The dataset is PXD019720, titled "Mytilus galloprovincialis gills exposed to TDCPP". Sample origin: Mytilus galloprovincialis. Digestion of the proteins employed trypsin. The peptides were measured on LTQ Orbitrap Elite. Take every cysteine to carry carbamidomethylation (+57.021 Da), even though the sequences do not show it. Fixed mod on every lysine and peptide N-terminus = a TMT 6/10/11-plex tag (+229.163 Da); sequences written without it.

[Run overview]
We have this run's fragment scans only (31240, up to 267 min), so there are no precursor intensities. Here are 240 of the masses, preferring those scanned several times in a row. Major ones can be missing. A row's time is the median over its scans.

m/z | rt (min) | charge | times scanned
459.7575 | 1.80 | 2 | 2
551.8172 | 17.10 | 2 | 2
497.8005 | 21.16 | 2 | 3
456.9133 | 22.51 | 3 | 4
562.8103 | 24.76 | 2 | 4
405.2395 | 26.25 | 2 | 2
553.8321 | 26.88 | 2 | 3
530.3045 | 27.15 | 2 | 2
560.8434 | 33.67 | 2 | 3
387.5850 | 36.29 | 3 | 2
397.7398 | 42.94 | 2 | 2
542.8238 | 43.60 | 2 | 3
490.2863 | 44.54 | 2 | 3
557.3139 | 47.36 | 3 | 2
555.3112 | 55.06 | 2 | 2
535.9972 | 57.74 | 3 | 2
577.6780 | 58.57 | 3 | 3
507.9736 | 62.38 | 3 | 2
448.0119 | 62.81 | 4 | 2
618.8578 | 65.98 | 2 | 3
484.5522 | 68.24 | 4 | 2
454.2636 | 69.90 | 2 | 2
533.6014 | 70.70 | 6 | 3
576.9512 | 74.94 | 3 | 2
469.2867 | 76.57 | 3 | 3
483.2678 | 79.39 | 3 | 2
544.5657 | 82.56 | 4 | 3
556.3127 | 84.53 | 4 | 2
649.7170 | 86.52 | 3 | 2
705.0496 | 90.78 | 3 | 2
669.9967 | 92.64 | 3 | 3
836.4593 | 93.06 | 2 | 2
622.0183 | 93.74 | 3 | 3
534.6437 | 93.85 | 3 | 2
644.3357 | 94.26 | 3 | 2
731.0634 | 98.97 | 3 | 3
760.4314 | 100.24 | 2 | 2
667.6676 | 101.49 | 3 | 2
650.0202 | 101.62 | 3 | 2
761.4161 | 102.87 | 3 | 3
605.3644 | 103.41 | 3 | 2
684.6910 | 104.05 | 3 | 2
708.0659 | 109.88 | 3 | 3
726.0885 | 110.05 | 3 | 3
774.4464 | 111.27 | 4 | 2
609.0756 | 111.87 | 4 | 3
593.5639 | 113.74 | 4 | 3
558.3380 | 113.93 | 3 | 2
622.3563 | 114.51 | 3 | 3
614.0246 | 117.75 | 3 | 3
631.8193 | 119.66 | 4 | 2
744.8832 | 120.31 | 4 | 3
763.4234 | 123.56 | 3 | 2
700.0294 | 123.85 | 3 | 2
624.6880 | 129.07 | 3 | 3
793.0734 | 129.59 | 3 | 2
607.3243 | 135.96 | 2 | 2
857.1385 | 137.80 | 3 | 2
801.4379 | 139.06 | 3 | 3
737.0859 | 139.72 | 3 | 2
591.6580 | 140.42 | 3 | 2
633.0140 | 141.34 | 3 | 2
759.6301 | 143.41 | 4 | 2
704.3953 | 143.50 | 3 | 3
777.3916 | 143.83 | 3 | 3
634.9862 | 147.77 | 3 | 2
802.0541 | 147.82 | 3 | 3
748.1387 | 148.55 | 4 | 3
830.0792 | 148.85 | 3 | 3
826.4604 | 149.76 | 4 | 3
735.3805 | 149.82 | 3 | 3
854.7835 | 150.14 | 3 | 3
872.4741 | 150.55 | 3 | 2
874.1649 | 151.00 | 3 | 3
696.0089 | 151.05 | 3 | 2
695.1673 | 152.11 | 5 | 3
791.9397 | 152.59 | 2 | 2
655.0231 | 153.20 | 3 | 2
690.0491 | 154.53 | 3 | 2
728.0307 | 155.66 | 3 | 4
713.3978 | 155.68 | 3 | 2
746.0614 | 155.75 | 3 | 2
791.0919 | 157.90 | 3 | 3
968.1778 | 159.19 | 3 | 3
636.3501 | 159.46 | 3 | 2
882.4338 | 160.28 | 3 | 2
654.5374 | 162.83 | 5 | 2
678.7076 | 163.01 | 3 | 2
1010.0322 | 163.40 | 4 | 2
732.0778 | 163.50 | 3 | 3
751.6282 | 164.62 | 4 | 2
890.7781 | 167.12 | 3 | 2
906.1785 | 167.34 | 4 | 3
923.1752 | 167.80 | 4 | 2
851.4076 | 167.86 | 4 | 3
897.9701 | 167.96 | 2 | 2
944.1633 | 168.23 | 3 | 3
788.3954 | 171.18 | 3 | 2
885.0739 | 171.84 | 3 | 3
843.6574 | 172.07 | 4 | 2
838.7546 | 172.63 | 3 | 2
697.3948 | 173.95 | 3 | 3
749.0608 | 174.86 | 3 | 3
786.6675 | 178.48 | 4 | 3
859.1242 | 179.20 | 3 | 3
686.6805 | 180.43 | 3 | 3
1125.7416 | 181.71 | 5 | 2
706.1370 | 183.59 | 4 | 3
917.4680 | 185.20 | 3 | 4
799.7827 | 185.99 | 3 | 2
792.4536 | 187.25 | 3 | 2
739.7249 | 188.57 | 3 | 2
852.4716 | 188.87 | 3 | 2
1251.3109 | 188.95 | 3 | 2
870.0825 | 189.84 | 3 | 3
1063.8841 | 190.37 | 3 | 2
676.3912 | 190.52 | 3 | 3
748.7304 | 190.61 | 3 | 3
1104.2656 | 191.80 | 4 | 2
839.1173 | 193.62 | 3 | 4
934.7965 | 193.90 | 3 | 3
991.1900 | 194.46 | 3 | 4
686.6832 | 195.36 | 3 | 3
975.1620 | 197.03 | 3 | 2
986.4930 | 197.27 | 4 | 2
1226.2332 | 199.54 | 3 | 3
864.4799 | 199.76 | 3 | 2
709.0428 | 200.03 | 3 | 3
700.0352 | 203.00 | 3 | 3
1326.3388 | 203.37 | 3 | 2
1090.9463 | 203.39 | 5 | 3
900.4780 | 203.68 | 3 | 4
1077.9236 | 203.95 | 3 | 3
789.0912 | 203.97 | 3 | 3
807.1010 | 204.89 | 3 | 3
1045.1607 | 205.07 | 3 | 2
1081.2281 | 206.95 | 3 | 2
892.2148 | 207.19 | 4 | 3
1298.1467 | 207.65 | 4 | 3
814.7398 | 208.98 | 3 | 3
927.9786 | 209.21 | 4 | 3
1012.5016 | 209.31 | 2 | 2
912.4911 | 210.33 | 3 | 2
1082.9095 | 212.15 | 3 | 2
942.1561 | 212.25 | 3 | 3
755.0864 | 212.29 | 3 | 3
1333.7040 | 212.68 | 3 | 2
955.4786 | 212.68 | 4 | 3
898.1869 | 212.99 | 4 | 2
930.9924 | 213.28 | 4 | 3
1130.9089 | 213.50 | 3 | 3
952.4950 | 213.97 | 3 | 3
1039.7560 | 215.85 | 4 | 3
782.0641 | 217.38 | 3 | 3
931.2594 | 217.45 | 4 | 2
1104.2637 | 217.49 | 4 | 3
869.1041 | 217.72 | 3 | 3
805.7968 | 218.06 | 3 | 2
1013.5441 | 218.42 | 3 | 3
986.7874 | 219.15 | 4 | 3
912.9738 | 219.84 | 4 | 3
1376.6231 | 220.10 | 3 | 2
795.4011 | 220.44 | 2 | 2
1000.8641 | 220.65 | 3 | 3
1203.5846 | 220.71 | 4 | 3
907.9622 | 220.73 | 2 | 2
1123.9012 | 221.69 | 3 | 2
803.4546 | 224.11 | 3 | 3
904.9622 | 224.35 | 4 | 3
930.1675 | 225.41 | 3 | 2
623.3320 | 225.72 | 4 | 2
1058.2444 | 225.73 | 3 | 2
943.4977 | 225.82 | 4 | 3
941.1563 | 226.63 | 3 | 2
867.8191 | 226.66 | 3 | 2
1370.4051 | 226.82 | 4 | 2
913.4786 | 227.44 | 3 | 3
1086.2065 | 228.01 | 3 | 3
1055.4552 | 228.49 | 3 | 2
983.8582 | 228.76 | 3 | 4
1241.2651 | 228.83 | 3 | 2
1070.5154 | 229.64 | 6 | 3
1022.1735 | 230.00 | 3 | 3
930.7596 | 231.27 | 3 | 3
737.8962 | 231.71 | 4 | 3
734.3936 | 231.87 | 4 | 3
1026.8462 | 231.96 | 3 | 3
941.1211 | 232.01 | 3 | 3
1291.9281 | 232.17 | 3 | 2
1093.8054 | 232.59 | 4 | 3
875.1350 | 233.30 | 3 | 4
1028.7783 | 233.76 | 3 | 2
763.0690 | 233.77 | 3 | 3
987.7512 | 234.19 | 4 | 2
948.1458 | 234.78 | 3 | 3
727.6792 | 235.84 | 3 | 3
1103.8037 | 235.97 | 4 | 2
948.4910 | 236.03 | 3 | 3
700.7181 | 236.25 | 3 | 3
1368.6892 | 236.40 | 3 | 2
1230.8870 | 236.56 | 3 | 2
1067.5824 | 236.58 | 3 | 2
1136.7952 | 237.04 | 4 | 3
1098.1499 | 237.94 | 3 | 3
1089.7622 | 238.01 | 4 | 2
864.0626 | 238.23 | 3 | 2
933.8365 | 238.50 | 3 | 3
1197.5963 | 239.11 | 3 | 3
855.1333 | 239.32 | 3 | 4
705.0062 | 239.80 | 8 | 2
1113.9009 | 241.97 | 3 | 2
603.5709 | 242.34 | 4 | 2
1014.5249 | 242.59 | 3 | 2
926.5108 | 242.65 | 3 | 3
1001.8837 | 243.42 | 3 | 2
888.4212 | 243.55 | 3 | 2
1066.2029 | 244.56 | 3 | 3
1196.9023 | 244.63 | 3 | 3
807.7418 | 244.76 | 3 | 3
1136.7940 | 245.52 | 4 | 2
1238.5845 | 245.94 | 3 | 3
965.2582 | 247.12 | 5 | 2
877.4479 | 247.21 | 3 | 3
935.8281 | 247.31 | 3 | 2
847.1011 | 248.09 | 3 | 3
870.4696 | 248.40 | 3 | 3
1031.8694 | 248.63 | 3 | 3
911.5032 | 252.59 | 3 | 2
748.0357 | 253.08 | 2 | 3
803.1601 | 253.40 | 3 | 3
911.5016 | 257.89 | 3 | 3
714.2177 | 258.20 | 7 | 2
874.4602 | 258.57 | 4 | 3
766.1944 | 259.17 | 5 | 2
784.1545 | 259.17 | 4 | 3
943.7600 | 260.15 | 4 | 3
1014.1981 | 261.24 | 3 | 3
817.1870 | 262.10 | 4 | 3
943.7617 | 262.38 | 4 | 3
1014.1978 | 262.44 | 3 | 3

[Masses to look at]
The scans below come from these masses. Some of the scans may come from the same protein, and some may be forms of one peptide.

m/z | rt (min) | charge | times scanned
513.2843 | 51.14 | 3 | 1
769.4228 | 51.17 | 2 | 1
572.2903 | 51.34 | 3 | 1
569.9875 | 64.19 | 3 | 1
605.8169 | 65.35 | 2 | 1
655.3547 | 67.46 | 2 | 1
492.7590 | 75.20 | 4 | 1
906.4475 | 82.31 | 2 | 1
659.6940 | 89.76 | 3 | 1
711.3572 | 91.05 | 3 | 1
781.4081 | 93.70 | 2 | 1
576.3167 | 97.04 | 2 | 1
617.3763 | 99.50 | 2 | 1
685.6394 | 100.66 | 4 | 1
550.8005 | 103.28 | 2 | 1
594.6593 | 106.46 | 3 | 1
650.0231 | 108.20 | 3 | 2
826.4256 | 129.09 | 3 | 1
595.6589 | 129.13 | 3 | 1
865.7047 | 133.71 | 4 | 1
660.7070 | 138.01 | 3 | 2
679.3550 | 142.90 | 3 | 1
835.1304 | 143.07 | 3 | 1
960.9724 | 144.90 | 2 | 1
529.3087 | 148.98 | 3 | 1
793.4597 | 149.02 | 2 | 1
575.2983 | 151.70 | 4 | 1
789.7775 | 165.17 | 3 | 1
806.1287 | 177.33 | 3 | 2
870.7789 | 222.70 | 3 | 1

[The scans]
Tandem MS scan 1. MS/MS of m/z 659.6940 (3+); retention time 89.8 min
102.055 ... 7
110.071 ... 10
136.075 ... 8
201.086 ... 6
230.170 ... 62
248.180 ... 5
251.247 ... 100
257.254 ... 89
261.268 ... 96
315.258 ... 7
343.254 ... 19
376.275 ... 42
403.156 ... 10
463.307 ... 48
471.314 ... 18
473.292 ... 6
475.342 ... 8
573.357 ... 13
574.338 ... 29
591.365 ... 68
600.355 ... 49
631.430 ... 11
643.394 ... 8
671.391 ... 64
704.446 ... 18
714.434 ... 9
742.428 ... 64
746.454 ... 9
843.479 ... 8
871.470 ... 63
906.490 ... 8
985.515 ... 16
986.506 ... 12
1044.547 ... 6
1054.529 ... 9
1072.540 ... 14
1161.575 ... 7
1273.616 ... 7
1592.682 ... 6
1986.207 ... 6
Assignment: LQEAAENSNSIQSK
How sure: 0.99
Labelled peaks: E immonium (102.055); int EA (201.086); tag ion (230.170); a1 (315.258); b1 (343.254); y1 (376.275); int NSNS (403.156); y2 (463.307); b2 (471.314); y3-H2O (573.357); y3-NH3 (574.338); y3 (591.365); b3 (600.355); a4 (643.394); b4 (671.391); y4 (704.446); a5 (714.434); b5 (742.428); a6 (843.479); b6 (871.470); b7 (985.515); a8 (1044.547); b8-H2O (1054.529); b8 (1072.540); b10 (1273.616)

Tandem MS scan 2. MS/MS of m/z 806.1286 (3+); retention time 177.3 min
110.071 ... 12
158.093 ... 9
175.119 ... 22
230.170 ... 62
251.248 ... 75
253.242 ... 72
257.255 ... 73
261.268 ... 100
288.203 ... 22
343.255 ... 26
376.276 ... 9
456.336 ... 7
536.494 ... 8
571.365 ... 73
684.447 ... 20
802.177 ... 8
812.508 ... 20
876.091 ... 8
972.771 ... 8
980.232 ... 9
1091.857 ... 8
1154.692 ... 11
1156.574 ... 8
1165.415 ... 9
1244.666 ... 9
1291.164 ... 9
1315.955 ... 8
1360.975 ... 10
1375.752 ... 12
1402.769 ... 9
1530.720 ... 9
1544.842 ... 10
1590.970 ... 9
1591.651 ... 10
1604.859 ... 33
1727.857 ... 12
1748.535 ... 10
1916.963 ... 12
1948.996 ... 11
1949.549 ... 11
Assignment: LIDIQTQLEEKTEELR
How sure: 0.99
Labelled peaks: y1-NH3 (158.093); y1 (175.119); tag ion (230.170); y2 (288.203); b1 (343.255); b2 (456.336); b3 (571.365); b4 (684.447); b5 (812.508); b8 (1154.692); y8-H2O (1244.666); y9 (1375.752); y11 (1604.859)

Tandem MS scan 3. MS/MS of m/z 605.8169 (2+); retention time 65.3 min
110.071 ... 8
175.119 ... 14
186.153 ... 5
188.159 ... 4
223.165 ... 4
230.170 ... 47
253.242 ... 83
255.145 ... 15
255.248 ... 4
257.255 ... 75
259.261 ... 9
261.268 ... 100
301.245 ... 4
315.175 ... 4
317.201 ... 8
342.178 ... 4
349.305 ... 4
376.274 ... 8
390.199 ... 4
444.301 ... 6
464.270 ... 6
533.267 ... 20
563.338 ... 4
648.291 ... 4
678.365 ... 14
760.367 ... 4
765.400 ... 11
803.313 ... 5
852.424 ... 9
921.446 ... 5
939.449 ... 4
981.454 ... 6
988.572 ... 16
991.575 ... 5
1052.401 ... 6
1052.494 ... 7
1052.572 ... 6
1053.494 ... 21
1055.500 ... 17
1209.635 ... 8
Assignment: SFVDSSSPR
How sure: 0.99
Labelled peaks: y1 (175.119); tag ion (230.170); y2-NH3 (255.145); b1 (317.201); y3-NH3 (342.178); b2 (464.270); y5 (533.267); b3 (563.338); y6 (648.291); b4 (678.365); b5 (765.400); b6 (852.424); b7-H2O (921.446)

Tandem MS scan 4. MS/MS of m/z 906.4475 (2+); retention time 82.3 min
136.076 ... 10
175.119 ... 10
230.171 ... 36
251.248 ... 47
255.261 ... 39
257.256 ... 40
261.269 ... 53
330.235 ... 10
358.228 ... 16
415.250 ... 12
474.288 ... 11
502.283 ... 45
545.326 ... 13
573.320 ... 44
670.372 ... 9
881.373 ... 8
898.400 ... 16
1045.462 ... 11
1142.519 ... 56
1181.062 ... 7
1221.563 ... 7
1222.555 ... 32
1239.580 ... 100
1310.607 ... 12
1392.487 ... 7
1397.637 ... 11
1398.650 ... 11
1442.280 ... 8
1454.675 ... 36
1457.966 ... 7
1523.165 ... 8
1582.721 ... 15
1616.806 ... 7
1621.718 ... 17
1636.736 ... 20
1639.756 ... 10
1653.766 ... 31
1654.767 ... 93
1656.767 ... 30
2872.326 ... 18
Assignment: QGSAPPFSGGYAGGSSR
How sure: 0.99
Labelled peaks: Y immonium (136.076); y1 (175.119); tag ion (230.171); a1 (330.235); b1 (358.228); b2 (415.250); a3 (474.288); b3 (502.283); a4 (545.326); b4 (573.320); b5 (670.372); y10-NH3 (881.373); y10 (898.400); y11 (1045.462); y12 (1142.519); y13-H2O (1221.563); y13-NH3 (1222.555); y13 (1239.580); y14 (1310.607); y15 (1397.637); y15 13C (1398.650); y16 (1454.675)

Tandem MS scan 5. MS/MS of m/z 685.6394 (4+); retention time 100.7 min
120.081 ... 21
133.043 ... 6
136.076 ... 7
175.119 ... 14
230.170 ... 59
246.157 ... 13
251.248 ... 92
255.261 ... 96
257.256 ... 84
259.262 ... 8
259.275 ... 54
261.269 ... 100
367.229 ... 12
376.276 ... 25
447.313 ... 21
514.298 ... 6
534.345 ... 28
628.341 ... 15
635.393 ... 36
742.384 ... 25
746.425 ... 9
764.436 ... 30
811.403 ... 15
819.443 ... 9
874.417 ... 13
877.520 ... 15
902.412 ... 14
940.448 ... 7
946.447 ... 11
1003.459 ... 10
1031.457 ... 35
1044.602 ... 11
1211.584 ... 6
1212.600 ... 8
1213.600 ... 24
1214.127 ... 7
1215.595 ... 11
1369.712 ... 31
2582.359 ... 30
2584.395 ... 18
Assignment: KAEQEIENYKDEAQK
How sure: 0.60
Labelled peaks: Y immonium (136.076); tag ion (230.170); y1 (376.276); b5-NH3++ (514.298); y5 (819.443); b5 (1044.602)

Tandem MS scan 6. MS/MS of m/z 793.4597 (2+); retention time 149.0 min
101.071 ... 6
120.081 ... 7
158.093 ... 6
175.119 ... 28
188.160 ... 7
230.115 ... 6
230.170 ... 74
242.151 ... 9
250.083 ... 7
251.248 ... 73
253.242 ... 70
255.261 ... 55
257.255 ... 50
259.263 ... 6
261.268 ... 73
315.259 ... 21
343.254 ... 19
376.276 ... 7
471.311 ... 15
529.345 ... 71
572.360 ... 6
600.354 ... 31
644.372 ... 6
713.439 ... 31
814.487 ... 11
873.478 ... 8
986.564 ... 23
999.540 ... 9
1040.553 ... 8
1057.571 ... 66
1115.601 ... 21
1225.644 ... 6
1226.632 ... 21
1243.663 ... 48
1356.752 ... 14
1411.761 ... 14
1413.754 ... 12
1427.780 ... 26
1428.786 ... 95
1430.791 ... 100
Assignment: IQELTQDIQIR
How sure: 0.99
Labelled peaks: Q immonium (101.071); y1-NH3 (158.093); y1 (175.119); tag ion (230.170); a1 (315.259); b1 (343.254); b2 (471.311); y4 (529.345); a3 (572.360); b3 (600.354); y5 (644.372); b4 (713.439); b5 (814.487); y7 (873.478); y8 (986.564); b7-NH3 (1040.553); b7 (1057.571); y9 (1115.601); y10-H2O (1225.644); y10-NH3 (1226.632); y10 (1243.663)

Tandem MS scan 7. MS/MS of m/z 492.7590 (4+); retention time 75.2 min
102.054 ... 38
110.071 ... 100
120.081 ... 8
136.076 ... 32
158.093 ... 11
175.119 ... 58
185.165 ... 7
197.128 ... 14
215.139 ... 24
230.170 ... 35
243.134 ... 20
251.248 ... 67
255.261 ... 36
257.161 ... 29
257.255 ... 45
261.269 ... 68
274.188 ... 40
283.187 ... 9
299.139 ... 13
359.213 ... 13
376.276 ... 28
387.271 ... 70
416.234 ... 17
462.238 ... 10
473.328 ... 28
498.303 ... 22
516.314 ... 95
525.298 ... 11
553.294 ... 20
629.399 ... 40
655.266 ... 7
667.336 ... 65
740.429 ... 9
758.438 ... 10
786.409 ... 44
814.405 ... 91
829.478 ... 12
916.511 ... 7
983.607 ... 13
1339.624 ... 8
Assignment: EGHNFHTSAELEIVR
How sure: 0.99
Labelled peaks: E immonium (102.054); H immonium (110.071); F immonium (120.081); y1-NH3 (158.093); y1 (175.119); int EL-CO (215.139); tag ion (230.170); int EL (243.134); y2-NH3 (257.161); y2 (274.188); b1 (359.213); y3 (387.271); b2 (416.234); y4-H2O (498.303); y4 (516.314); a3 (525.298); b3 (553.294); y5 (629.399); b4 (667.336); y6-H2O (740.429); y6 (758.438); a5 (786.409); b5 (814.405); y7 (829.478); y8 (916.511); b10 (1339.624)

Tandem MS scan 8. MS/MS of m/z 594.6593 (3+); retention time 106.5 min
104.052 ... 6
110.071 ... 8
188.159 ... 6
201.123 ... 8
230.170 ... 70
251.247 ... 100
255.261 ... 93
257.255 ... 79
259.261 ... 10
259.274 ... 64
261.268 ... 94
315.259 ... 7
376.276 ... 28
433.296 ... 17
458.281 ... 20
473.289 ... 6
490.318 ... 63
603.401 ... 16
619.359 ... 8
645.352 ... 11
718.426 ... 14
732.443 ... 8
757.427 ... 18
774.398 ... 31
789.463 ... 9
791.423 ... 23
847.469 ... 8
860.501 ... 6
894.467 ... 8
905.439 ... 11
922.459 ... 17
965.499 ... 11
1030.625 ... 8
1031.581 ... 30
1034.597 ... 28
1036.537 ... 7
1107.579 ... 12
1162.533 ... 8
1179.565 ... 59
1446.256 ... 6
Assignment: RFEEMAADINK
How sure: 0.99
Labelled peaks: M immonium (104.052); tag ion (230.170); y1 (376.276); y2-NH3 (473.289); y2 (490.318); y3 (603.401); b3-NH3 (645.352); y4 (718.426); b4-NH3 (774.398); y5 (789.463); b4 (791.423); y6 (860.501); a5 (894.467); b5-NH3 (905.439); b5 (922.459); b8-NH3 (1162.533); b8 (1179.565)

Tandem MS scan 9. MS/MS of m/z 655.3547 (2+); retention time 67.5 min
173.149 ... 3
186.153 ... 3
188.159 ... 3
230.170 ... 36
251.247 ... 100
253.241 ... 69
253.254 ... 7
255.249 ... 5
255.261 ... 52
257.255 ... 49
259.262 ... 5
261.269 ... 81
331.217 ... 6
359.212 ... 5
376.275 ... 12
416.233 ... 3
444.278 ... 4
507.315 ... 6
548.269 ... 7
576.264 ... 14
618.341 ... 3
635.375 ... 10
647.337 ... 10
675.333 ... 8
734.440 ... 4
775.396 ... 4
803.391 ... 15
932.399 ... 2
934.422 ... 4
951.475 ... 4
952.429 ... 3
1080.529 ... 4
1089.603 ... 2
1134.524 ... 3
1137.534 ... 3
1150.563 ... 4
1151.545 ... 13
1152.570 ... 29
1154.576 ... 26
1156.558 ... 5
Assignment: EGCVQMK
How sure: 0.99
Labelled peaks: tag ion (230.170); a1 (331.217); b1 (359.212); y1 (376.275); b2 (416.233); y2 (507.315); a3 (548.269); b3 (576.264); y3-NH3 (618.341); y3 (635.375); a4 (647.337); b4 (675.333); y4 (734.440); a5 (775.396); b5 (803.391); b6 (934.422)

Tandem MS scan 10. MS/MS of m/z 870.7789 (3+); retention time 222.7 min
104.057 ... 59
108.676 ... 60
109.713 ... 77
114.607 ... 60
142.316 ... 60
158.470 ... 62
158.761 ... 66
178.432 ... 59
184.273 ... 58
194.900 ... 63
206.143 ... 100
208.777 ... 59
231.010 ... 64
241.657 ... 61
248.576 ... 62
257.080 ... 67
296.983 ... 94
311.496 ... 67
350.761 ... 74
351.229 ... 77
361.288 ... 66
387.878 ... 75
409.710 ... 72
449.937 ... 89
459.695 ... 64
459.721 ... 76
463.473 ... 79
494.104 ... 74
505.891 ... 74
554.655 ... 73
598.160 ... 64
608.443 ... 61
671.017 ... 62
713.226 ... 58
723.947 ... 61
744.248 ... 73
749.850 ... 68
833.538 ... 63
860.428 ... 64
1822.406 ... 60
Assignment: no confident match

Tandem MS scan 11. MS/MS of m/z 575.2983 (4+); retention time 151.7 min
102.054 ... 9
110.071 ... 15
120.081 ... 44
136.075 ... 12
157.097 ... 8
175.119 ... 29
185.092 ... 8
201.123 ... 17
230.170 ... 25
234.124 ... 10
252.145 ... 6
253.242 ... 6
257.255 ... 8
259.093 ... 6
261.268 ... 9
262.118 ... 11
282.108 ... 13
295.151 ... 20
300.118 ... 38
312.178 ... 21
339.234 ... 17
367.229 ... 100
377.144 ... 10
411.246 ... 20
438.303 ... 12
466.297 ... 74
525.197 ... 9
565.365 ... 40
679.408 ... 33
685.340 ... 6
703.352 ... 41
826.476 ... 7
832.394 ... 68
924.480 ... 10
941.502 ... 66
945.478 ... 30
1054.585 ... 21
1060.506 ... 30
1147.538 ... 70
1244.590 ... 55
Assignment: HVVNFDLPSDIEEYVHR
How sure: 0.99
Labelled peaks: E immonium (102.054); H immonium (110.071); F immonium (120.081); Y immonium (136.075); int PS-CO (157.097); y1 (175.119); int PS (185.092); tag ion (230.170); int NF-CO (234.124); int EE (259.093); int NF (262.118); int PSD-H2O (282.108); y2-NH3 (295.151); int PSD (300.118); y2 (312.178); a1 (339.234); b1 (367.229); int NFD (377.144); y3 (411.246); a2 (438.303); b2 (466.297); b3 (565.365); b4 (679.408); y5-H2O (685.340); y5 (703.352); b5 (826.476); y6 (832.394); b6-NH3 (924.480); b6 (941.502); y7 (945.478); b7 (1054.585); y8 (1060.506); y9 (1147.538); y10 (1244.590)

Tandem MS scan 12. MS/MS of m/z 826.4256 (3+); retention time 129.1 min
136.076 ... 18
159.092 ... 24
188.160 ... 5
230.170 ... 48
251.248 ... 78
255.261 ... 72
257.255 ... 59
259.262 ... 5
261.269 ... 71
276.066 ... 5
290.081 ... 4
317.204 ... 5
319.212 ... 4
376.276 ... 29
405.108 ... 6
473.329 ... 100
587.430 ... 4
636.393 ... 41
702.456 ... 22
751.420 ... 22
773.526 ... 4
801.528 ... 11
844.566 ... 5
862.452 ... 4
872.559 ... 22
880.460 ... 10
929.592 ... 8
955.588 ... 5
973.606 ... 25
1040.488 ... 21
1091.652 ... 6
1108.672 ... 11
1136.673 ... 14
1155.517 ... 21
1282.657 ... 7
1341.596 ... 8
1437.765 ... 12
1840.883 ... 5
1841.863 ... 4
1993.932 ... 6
Assignment: KDVATYWDCEDYPK
How sure: 0.99
Labelled peaks: Y immonium (136.076); W immonium (159.092); tag ion (230.170); int DC (276.066); int CE (290.081); y1 (376.276); int DCE (405.108); y2 (473.329); b1 (587.430); y3 (636.393); b2 (702.456); y4 (751.420); a3 (773.526); b3 (801.528); a4 (844.566); y5-H2O (862.452); b4 (872.559); y5 (880.460); b5-H2O (955.588); b5 (973.606); y6 (1040.488); a6 (1108.672); b6 (1136.673); y7 (1155.517); y8 (1341.596); b8 (1437.765); b11 (1841.863)

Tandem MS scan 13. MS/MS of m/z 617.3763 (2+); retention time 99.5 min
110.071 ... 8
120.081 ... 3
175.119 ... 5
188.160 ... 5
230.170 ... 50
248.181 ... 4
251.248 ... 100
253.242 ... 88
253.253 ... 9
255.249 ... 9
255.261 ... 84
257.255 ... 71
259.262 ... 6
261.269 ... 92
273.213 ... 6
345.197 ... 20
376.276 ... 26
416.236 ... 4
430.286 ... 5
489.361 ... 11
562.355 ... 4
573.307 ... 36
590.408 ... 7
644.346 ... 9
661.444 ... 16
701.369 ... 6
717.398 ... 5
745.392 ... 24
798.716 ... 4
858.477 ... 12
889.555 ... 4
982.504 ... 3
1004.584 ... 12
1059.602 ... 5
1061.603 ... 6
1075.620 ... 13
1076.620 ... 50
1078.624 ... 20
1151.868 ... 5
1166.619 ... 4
Assignment: DLDATIK
How sure: 0.95
Labelled peaks: tag ion (230.170); b1 (345.197); y1 (376.276); a2 (430.286); y2 (489.361); b3 (573.307); y3 (590.408); b4 (644.346); y4 (661.444); a5 (717.398); b5 (745.392); b6 (858.477); y6 (889.555)

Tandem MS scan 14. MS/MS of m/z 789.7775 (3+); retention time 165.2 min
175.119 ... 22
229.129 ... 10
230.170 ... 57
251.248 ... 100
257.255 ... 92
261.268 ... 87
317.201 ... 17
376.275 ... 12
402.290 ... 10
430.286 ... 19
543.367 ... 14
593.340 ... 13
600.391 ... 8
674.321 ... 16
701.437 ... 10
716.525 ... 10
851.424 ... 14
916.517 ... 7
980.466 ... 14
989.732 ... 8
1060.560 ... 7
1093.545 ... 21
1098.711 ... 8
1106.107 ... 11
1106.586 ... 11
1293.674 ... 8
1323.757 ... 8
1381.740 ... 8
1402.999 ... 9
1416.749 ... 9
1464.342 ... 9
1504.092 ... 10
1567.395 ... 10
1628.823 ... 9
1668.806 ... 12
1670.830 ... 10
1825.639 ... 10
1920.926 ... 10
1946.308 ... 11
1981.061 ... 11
Assignment: SLLGTSEKLEEEFTVAR
How sure: 0.99
Labelled peaks: y1 (175.119); y2-NH3 (229.129); tag ion (230.170); b1 (317.201); a2 (402.290); b2 (430.286); b3 (543.367); y5 (593.340); b4 (600.391); b5 (701.437); y7 (851.424); y8 (980.466); y9 (1093.545)

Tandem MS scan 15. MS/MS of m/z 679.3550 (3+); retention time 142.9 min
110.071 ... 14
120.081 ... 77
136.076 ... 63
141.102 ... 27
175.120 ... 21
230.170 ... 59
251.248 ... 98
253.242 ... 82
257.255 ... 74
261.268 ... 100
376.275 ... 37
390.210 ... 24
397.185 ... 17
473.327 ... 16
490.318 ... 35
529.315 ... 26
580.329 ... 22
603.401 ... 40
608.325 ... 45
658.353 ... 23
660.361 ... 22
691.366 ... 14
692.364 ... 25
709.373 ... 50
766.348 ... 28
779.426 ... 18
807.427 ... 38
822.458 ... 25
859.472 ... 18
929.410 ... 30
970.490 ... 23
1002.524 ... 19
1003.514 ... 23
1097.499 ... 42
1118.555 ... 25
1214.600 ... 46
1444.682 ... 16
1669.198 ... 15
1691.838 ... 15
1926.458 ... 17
Assignment: SQYTLPDGSSIELGPSR
How sure: 0.90
Labelled peaks: Y immonium (136.076); y1 (175.120); tag ion (230.170); y5 (529.315); a3 (580.329); b3 (608.325); y6 (658.353); b4-H2O (691.366); b4 (709.373); b5 (822.458); y10 (1002.524); y12 (1214.600)

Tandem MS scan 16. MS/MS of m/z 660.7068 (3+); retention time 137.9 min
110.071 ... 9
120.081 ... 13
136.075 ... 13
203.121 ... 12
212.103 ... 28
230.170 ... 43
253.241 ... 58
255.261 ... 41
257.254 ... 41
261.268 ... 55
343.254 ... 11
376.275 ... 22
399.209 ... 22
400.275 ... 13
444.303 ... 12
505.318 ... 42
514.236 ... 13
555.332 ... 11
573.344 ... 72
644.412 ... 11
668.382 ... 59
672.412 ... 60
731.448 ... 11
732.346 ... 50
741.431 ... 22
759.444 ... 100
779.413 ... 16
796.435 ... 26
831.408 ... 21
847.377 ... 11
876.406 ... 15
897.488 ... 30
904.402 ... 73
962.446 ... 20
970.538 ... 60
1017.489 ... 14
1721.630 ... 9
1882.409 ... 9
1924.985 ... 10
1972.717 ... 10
Assignment: LTEVSPNLTQYEK
How sure: 0.99
Labelled peaks: Y immonium (136.075); int PN (212.103); tag ion (230.170); b1 (343.254); y1 (376.275); b2 (444.303); y2 (505.318); b3-H2O (555.332); b3 (573.344); a4 (644.412); y3 (668.382); b4 (672.412); a5 (731.448); b5-H2O (741.431); b5 (759.444); y4-NH3 (779.413); y4 (796.435); y5 (897.488); b7 (970.538)

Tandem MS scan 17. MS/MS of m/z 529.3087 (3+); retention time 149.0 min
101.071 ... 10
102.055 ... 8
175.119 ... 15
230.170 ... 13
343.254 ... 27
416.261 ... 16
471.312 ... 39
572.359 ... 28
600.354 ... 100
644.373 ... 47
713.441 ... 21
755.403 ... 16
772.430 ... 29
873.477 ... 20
Same neutral mass as scan 6, in a different charge state and at about the same time. Shared peaks include scan 6's b1, b2, b3, b4, y1, y5 and y7.
Assignment: IQELTQDIQIR
How sure: 0.99
Labelled peaks: Q immonium (101.071); E immonium (102.055); y1 (175.119); tag ion (230.170); b1 (343.254); y3 (416.261); b2 (471.312); a3 (572.359); b3 (600.354); y5 (644.373); b4 (713.441); y6-NH3 (755.403); y6 (772.430); y7 (873.477)

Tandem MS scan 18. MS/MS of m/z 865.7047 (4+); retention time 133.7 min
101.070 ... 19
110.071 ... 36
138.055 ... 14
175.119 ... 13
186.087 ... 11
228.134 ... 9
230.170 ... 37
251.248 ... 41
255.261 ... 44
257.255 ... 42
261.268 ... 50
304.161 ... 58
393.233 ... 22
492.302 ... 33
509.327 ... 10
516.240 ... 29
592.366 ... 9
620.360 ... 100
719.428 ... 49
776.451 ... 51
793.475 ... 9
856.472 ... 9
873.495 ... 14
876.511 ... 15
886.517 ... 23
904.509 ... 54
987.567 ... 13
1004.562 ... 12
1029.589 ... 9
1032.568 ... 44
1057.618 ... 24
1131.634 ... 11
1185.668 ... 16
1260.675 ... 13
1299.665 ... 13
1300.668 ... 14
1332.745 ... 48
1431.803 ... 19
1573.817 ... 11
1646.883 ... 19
Assignment: YVQVGQQVETGHEESQVFQALKPDER
How sure: 0.99
Labelled peaks: Q immonium (101.070); H immonium (110.071); y1 (175.119); int GQ (186.087); int VQ (228.134); tag ion (230.170); y2 (304.161); b1 (393.233); b2 (492.302); y4 (516.240); a3 (592.366); b3 (620.360); b4 (719.428); b5 (776.451); y5-NH3 (856.472); y5 (873.495); a6 (876.511); b6 (904.509); b7 (1032.568); y7 (1057.618); b8 (1131.634); y8 (1185.668); b9 (1260.675); y9 (1332.745); y10 (1431.803)

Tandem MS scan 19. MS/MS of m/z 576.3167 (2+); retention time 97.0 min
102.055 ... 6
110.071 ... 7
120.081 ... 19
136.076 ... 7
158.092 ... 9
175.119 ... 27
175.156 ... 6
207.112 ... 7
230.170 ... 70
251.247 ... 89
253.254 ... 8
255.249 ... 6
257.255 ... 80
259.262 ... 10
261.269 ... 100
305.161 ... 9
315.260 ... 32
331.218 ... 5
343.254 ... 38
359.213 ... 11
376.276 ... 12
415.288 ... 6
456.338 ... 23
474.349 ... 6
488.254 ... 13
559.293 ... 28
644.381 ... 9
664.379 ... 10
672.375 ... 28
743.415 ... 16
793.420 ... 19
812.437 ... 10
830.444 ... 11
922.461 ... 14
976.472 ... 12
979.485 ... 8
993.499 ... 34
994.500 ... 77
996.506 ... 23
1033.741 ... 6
Assignment: EEALASFR
How sure: 0.99
Labelled peaks: E immonium (102.055); F immonium (120.081); y1-NH3 (158.092); y1 (175.119); tag ion (230.170); y2-NH3 (305.161); a1 (331.218); b1 (359.213); b2 (488.254); b3 (559.293); a4 (644.381); y6 (664.379); b4 (672.375); b5 (743.415); y7 (793.420); b6-H2O (812.437); b6 (830.444)

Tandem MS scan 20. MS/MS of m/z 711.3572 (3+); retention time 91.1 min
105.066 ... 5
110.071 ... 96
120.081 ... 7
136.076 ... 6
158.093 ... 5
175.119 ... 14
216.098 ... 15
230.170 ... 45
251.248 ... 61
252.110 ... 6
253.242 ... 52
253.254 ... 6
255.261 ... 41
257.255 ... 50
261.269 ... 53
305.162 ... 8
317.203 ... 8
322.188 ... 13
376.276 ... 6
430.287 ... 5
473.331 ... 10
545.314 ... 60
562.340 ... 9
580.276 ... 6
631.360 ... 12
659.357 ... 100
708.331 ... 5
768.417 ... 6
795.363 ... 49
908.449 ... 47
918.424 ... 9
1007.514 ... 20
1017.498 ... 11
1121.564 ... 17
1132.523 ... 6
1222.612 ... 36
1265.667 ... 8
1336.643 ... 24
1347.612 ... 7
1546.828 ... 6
Assignment: SIDNHNTNVISQEEFR
How sure: 0.99
Labelled peaks: H immonium (110.071); F immonium (120.081); y1-NH3 (158.093); y1 (175.119); int NT (216.098); tag ion (230.170); int NH (252.110); y2-NH3 (305.162); b1 (317.203); y2 (322.188); b2 (430.287); b3 (545.314); y4 (580.276); a4 (631.360); b4 (659.357); y5 (708.331); y6 (795.363); y7 (908.449); y8 (1007.514); y9 (1121.564); y10 (1222.612); y11 (1336.643)

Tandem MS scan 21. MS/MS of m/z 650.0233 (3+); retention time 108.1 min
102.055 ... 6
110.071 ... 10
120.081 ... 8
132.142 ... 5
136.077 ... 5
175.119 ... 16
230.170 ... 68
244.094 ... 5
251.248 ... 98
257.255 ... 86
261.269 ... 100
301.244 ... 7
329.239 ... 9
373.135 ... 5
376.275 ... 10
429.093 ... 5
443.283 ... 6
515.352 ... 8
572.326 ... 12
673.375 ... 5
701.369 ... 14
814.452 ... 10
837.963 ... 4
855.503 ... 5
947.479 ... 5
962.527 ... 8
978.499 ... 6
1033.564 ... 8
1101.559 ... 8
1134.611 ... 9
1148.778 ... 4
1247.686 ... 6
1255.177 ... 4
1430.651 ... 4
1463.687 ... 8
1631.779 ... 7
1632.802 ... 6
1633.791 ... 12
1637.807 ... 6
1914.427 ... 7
Assignment: VNEELTADEWKR
How sure: 0.99
Labelled peaks: E immonium (102.055); y1 (175.119); tag ion (230.170); a1 (301.244); b1 (329.239); b2 (443.283); y2-NH3 (515.352); b3 (572.326); a4 (673.375); b4 (701.369); b5 (814.452); y5 (962.527); y6 (1033.564); b8 (1101.559); y7 (1134.611); y8 (1247.686)

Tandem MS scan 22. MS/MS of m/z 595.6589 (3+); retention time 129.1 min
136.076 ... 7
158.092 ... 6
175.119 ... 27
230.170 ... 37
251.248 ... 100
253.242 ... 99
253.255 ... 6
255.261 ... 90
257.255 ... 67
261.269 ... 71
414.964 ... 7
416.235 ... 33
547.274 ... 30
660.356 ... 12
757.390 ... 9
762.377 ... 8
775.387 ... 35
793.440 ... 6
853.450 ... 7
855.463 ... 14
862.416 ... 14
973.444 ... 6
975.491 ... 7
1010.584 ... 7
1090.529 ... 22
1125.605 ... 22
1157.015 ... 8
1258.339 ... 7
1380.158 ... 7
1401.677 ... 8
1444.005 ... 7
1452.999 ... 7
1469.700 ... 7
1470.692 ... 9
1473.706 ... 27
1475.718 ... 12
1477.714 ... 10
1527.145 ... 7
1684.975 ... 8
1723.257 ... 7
Assignment: ADMIDSLDKYR
How sure: 0.99
Labelled peaks: Y immonium (136.076); y1-NH3 (158.092); y1 (175.119); tag ion (230.170); b2 (416.235); b3 (547.274); b4 (660.356); b5 (775.387); y4-NH3 (793.440); b6 (862.416); y6 (1010.584); b8 (1090.529); y7 (1125.605)

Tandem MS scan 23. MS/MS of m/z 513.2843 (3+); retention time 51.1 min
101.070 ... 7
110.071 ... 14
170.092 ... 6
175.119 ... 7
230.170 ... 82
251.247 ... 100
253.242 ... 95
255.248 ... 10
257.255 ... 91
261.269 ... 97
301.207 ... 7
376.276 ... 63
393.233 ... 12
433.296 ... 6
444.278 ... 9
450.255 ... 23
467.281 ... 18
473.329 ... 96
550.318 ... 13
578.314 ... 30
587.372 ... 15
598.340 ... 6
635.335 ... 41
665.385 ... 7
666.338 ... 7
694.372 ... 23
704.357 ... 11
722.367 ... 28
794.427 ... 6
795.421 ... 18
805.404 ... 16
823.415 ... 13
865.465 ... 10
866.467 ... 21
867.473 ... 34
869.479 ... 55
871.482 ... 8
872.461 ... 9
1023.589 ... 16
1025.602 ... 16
Assignment: YGQGSTQNPK
How sure: 0.99
Labelled peaks: Q immonium (101.070); tag ion (230.170); y1 (376.276); b1 (393.233); b2 (450.255); y2 (473.329); a3 (550.318); b3 (578.314); y3 (587.372); b4 (635.335); a5 (694.372); b5-H2O (704.357); b5 (722.367); a6 (795.421); b6-H2O (805.404); b6 (823.415)

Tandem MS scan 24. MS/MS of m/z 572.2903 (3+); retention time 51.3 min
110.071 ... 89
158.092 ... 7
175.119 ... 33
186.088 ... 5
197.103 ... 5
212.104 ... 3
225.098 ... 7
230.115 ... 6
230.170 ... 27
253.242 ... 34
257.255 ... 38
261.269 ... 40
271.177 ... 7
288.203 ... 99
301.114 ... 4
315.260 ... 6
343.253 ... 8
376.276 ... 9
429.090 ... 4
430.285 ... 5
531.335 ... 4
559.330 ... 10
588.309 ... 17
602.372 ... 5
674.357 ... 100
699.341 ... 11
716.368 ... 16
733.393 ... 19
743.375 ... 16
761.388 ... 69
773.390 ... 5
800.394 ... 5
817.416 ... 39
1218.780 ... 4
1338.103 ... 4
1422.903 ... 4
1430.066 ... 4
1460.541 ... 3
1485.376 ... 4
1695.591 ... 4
Assignment: LSEDSHTQNADIR
How sure: 0.99
Labelled peaks: H immonium (110.071); y1-NH3 (158.092); y1 (175.119); int NA (186.088); int SH-CO (197.103); int TQ-H2O (212.104); int SH (225.098); int TQ (230.115); tag ion (230.170); y2-NH3 (271.177); y2 (288.203); int NAD (301.114); a1 (315.260); b1 (343.253); b2 (430.285); a3 (531.335); b3 (559.330); y5 (588.309); b4 (674.357); y6-NH3 (699.341); y6 (716.368); a5 (733.393); b5-H2O (743.375); b5 (761.388); y7-NH3 (800.394); y7 (817.416)

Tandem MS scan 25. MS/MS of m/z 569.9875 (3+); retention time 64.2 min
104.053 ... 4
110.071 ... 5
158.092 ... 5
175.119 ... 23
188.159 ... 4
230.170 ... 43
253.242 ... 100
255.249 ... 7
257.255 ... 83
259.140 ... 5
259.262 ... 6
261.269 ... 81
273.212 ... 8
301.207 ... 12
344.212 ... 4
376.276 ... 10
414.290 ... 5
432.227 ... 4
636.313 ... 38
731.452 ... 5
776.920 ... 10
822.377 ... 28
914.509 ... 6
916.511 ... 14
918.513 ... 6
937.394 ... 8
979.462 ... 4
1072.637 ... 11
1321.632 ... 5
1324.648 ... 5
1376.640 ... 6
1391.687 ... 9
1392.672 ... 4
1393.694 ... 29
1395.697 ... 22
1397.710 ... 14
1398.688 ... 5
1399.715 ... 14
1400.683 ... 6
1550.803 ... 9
Assignment: AIKDADMQTTR
How sure: 0.99
Labelled peaks: M immonium (104.053); y1-NH3 (158.092); y1 (175.119); tag ion (230.170); y2-NH3 (259.140); a1 (273.212); b1 (301.207); b2 (414.290); y9+++ (432.227); y5 (636.313); y7 (822.377); y8 (937.394); b6 (1072.637)

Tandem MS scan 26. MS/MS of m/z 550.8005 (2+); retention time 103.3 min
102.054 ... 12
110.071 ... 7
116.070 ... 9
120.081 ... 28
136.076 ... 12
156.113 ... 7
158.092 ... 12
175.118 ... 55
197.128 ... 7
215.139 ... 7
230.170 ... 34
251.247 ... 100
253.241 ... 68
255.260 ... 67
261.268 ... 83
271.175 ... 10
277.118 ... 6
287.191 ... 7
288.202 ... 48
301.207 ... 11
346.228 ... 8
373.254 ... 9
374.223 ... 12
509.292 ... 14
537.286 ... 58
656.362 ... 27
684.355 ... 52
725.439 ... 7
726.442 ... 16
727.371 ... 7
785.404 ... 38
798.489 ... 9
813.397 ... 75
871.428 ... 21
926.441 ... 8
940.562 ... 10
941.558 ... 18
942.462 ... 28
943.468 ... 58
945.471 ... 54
Assignment: GSYFEIR
How sure: 0.99
Labelled peaks: E immonium (102.054); F immonium (120.081); Y immonium (136.076); y1-NH3 (158.092); y1 (175.118); tag ion (230.170); y2-NH3 (271.175); b1 (287.191); y2 (288.202); a2 (346.228); b2 (374.223); a3 (509.292); b3 (537.286); a4 (656.362); b4 (684.355); y5 (727.371); a5 (785.404); b5 (813.397)

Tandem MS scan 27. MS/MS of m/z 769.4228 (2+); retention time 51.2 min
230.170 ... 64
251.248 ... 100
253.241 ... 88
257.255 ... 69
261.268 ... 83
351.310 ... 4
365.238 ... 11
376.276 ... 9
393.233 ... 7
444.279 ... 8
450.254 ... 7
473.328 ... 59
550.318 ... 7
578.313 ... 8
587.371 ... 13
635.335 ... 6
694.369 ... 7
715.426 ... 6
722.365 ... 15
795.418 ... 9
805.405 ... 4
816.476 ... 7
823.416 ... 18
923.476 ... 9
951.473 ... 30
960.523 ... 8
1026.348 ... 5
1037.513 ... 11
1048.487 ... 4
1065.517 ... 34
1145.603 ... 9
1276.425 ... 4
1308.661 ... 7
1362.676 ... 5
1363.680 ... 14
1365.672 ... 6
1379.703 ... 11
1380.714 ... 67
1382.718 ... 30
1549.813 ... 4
Same neutral mass as scan 23, in a different charge state and at about the same time. Recurring here: that scan's b2, b3, b4, b5, b6, y1, y2 and y3.
Assignment: YGQGSTQNPK
How sure: 0.99
Labelled peaks: tag ion (230.170); a1 (365.238); y1 (376.276); b1 (393.233); b2 (450.254); y2 (473.328); a3 (550.318); b3 (578.313); y3 (587.371); b4 (635.335); a5 (694.369); y4 (715.426); b5 (722.365); a6 (795.418); b6-H2O (805.405); y5 (816.476); b6 (823.416); a7 (923.476); b7 (951.473); y7 (960.523); a8 (1037.513); b8-NH3 (1048.487); b8 (1065.517); y9 (1145.603)

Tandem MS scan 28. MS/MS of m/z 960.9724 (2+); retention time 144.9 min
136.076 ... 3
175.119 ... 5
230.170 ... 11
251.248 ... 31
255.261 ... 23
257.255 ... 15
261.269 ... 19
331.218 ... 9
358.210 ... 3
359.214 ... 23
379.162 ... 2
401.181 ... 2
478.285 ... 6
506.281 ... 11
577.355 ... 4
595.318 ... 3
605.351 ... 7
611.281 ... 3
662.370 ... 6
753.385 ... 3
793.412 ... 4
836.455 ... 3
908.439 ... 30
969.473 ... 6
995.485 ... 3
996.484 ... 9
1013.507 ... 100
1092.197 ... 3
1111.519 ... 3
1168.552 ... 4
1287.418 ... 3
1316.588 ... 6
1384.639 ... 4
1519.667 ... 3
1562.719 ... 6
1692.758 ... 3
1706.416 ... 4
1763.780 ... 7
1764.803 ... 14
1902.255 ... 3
Assignment: EFVGMDPYGTGYVTR
How sure: 0.99
Labelled peaks: Y immonium (136.076); y1 (175.119); tag ion (230.170); a1 (331.218); y3-NH3 (358.210); b1 (359.214); int YGTG (379.162); a2 (478.285); b2 (506.281); a3 (577.355); y5 (595.318); b3 (605.351); b4 (662.370); y7 (753.385); b5 (793.412); b6 (908.439); y9-H2O (995.485); y9-NH3 (996.484); y9 (1013.507); y10-NH3 (1111.519); b8 (1168.552); y12 (1316.588); y14 (1562.719)

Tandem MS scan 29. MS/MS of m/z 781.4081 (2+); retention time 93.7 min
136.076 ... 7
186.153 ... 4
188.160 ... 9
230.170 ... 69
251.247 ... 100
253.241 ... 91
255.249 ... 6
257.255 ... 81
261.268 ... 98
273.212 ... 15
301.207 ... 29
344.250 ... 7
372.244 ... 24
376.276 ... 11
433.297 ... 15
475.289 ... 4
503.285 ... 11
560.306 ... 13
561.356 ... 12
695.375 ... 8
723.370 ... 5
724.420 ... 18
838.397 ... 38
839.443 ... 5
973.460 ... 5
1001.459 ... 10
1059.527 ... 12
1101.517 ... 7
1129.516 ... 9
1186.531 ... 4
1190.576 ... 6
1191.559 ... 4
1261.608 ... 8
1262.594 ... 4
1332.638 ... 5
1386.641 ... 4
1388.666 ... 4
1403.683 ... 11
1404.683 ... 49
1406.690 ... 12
Assignment: AAMGYDYQGK
How sure: 0.99
Labelled peaks: Y immonium (136.076); tag ion (230.170); a1 (273.212); b1 (301.207); a2 (344.250); b2 (372.244); y1 (376.276); y2 (433.297); a3 (475.289); b3 (503.285); b4 (560.306); y3 (561.356); a5 (695.375); b5 (723.370); y4 (724.420); b6 (838.397); y5 (839.443); a7 (973.460); b7 (1001.459); y7 (1059.527); a8 (1101.517); b8 (1129.516); b9 (1186.531); y8 (1190.576); y9 (1261.608)

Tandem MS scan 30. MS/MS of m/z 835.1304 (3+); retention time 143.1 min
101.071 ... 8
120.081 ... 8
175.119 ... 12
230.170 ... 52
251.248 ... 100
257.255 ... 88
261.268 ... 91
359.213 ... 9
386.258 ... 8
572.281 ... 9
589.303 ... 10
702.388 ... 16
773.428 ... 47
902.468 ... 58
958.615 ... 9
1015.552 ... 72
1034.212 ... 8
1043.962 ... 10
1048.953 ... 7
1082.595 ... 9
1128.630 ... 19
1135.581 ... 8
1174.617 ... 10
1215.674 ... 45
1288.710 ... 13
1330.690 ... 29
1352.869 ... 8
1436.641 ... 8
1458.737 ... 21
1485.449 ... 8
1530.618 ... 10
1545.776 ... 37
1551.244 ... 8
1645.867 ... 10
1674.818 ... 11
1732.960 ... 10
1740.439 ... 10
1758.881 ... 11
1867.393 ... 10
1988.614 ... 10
Assignment: EKIESQDSLLEALQQTGR
How sure: 0.99
Labelled peaks: Q immonium (101.071); y1 (175.119); tag ion (230.170); b1 (359.213); y5-NH3 (572.281); y5 (589.303); y6 (702.388); y7 (773.428); y8 (902.468); y9 (1015.552); y10 (1128.630); y11 (1215.674); b7 (1288.710); y12 (1330.690); y13 (1458.737); y14 (1545.776); y15 (1674.818)

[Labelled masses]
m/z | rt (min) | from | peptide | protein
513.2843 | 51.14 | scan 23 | YGQGSTQNPK | Uncharacterized protein (A0A8B6D2K8)
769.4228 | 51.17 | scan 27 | YGQGSTQNPK | Uncharacterized protein (A0A8B6D2K8)
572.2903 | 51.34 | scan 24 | LSEDSHTQNADIR | Nucleoprotein TPR (A0A8B6CXG1)
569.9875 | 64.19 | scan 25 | AIKDADMQTTR | Cilia- and flagella-associated protein 58 central coiled coil domain-containing protein (A0A8B6DNA9)
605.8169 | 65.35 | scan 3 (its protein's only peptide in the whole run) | SFVDSSSPR | Nuclear receptor subfamily 1 group F member 4 (A0A8B6HRP9) (rests on one peptide)
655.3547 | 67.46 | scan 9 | EGCVQMK | EF-hand domain-containing protein (A0A8B6BEK1)
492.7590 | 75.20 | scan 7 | EGHNFHTSAELEIVR | Centractin (A0A8B6FXI7)
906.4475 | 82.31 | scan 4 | QGSAPPFSGGYAGGSSR | RNA helicase (A0A8B6C6W9)
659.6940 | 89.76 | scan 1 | LQEAAENSNSIQSK | Cilia- and flagella-associated protein 58 central coiled coil domain-containing protein (A0A8B6DNA9)
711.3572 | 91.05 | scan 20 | SIDNHNTNVISQEEFR | EF-hand domain-containing protein (A0A8B6BEK1)
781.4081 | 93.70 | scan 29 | AAMGYDYQGK | Cortactin (A0A8B6BP95)
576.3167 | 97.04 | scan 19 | EEALASFR | RNA helicase (A0A8B6C6W9)
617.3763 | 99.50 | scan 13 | DLDATIK | Cilia- and flagella-associated protein 58 central coiled coil domain-containing protein (A0A8B6DNA9)
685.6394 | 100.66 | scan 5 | KAEQEIENYKDEAQK (uncertain) | Cilia- and flagella-associated protein 58 central coiled coil domain-containing protein (A0A8B6DNA9), if the peptide is right
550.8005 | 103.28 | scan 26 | GSYFEIR | EF-hand domain-containing protein (A0A8B6BEK1)
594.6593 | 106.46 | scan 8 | RFEEMAADINK | Cilia- and flagella-associated protein 58 central coiled coil domain-containing protein (A0A8B6DNA9)
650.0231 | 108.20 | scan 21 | VNEELTADEWKR | Kinesin-like protein (A0A8B6GL53)
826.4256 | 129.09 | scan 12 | KDVATYWDCEDYPK | Uncharacterized protein (A0A8B6D2K8)
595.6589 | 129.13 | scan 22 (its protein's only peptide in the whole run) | ADMIDSLDKYR | Thioredoxin domain-containing protein 3 (A0A8B6BDL3) (rests on one peptide)
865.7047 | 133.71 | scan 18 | YVQVGQQVETGHEESQVFQALKPDER | Heat shock 70 kDa protein (A0A8B6ET28)
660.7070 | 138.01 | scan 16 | LTEVSPNLTQYEK | NADH-ubiquinone oxidoreductase 75 kDa subunit, mitochondrial (A0A8B6H6W6)
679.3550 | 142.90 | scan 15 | SQYTLPDGSSIELGPSR | Centractin (A0A8B6FXI7)
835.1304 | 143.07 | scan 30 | EKIESQDSLLEALQQTGR | Sulfhydryl light chain (A0A8B6HRK0)
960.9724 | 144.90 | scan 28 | EFVGMDPYGTGYVTR | EF-hand domain-containing protein (A0A8B6BEK1)
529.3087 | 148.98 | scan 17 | IQELTQDIQIR | Cilia- and flagella-associated protein 58 central coiled coil domain-containing protein (A0A8B6DNA9)
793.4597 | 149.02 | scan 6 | IQELTQDIQIR | Cilia- and flagella-associated protein 58 central coiled coil domain-containing protein (A0A8B6DNA9)
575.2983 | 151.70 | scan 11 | HVVNFDLPSDIEEYVHR | RNA helicase (A0A8B6C6W9)
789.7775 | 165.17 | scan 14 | SLLGTSEKLEEEFTVAR | Kinesin-like protein (A0A8B6GL53)
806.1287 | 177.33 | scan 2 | LIDIQTQLEEKTEELR | Nucleoprotein TPR (A0A8B6CXG1)
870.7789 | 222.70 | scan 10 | unlabelled | -

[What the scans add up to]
- Scans 1, 6, 8, 13, 17 and 25: 5 peptides of Cilia- and flagella-associated protein 58 central coiled coil domain-containing protein (MGAL_10B051439, A0A8B6DNA9). These scans cover residues 173-186, 198-208, 271-281, 365-371 and 404-414 of its 876 residues. Scan 5 may belong here too.
- Scans 2 and 24: 2 peptides of Nucleoprotein TPR (MGAL_10B042944, A0A8B6CXG1). These scans cover residues 221-236 and 1030-1042 of its 1517 residues.
- Scans 4, 11 and 19: 3 peptides of RNA helicase (MGAL_10B055358, A0A8B6C6W9). These scans cover residues 205-221, 648-655 and 679-695 of its 820 residues.
- Scans 7 and 15: 2 peptides of Centractin (MGAL_10B091562, A0A8B6FXI7). These scans cover residues 201-215 and 239-255 of its 376 residues.
- Scans 9, 20, 26 and 28: 4 peptides of EF-hand domain-containing protein (MGAL_10B044847, A0A8B6BEK1). These scans cover residues 157-163, 392-398, 519-534 and 764-778 of its 948 residues.
- Scans 12, 23 and 27: 2 peptides of Uncharacterized protein (MGAL_10B045587, A0A8B6D2K8). These scans cover residues 160-169 and 211-224 of its 334 residues.
- Scans 14 and 21: 2 peptides of Kinesin-like protein (MGAL_10B045046, A0A8B6GL53). These scans cover residues 342-353 and 585-601 of its 963 residues.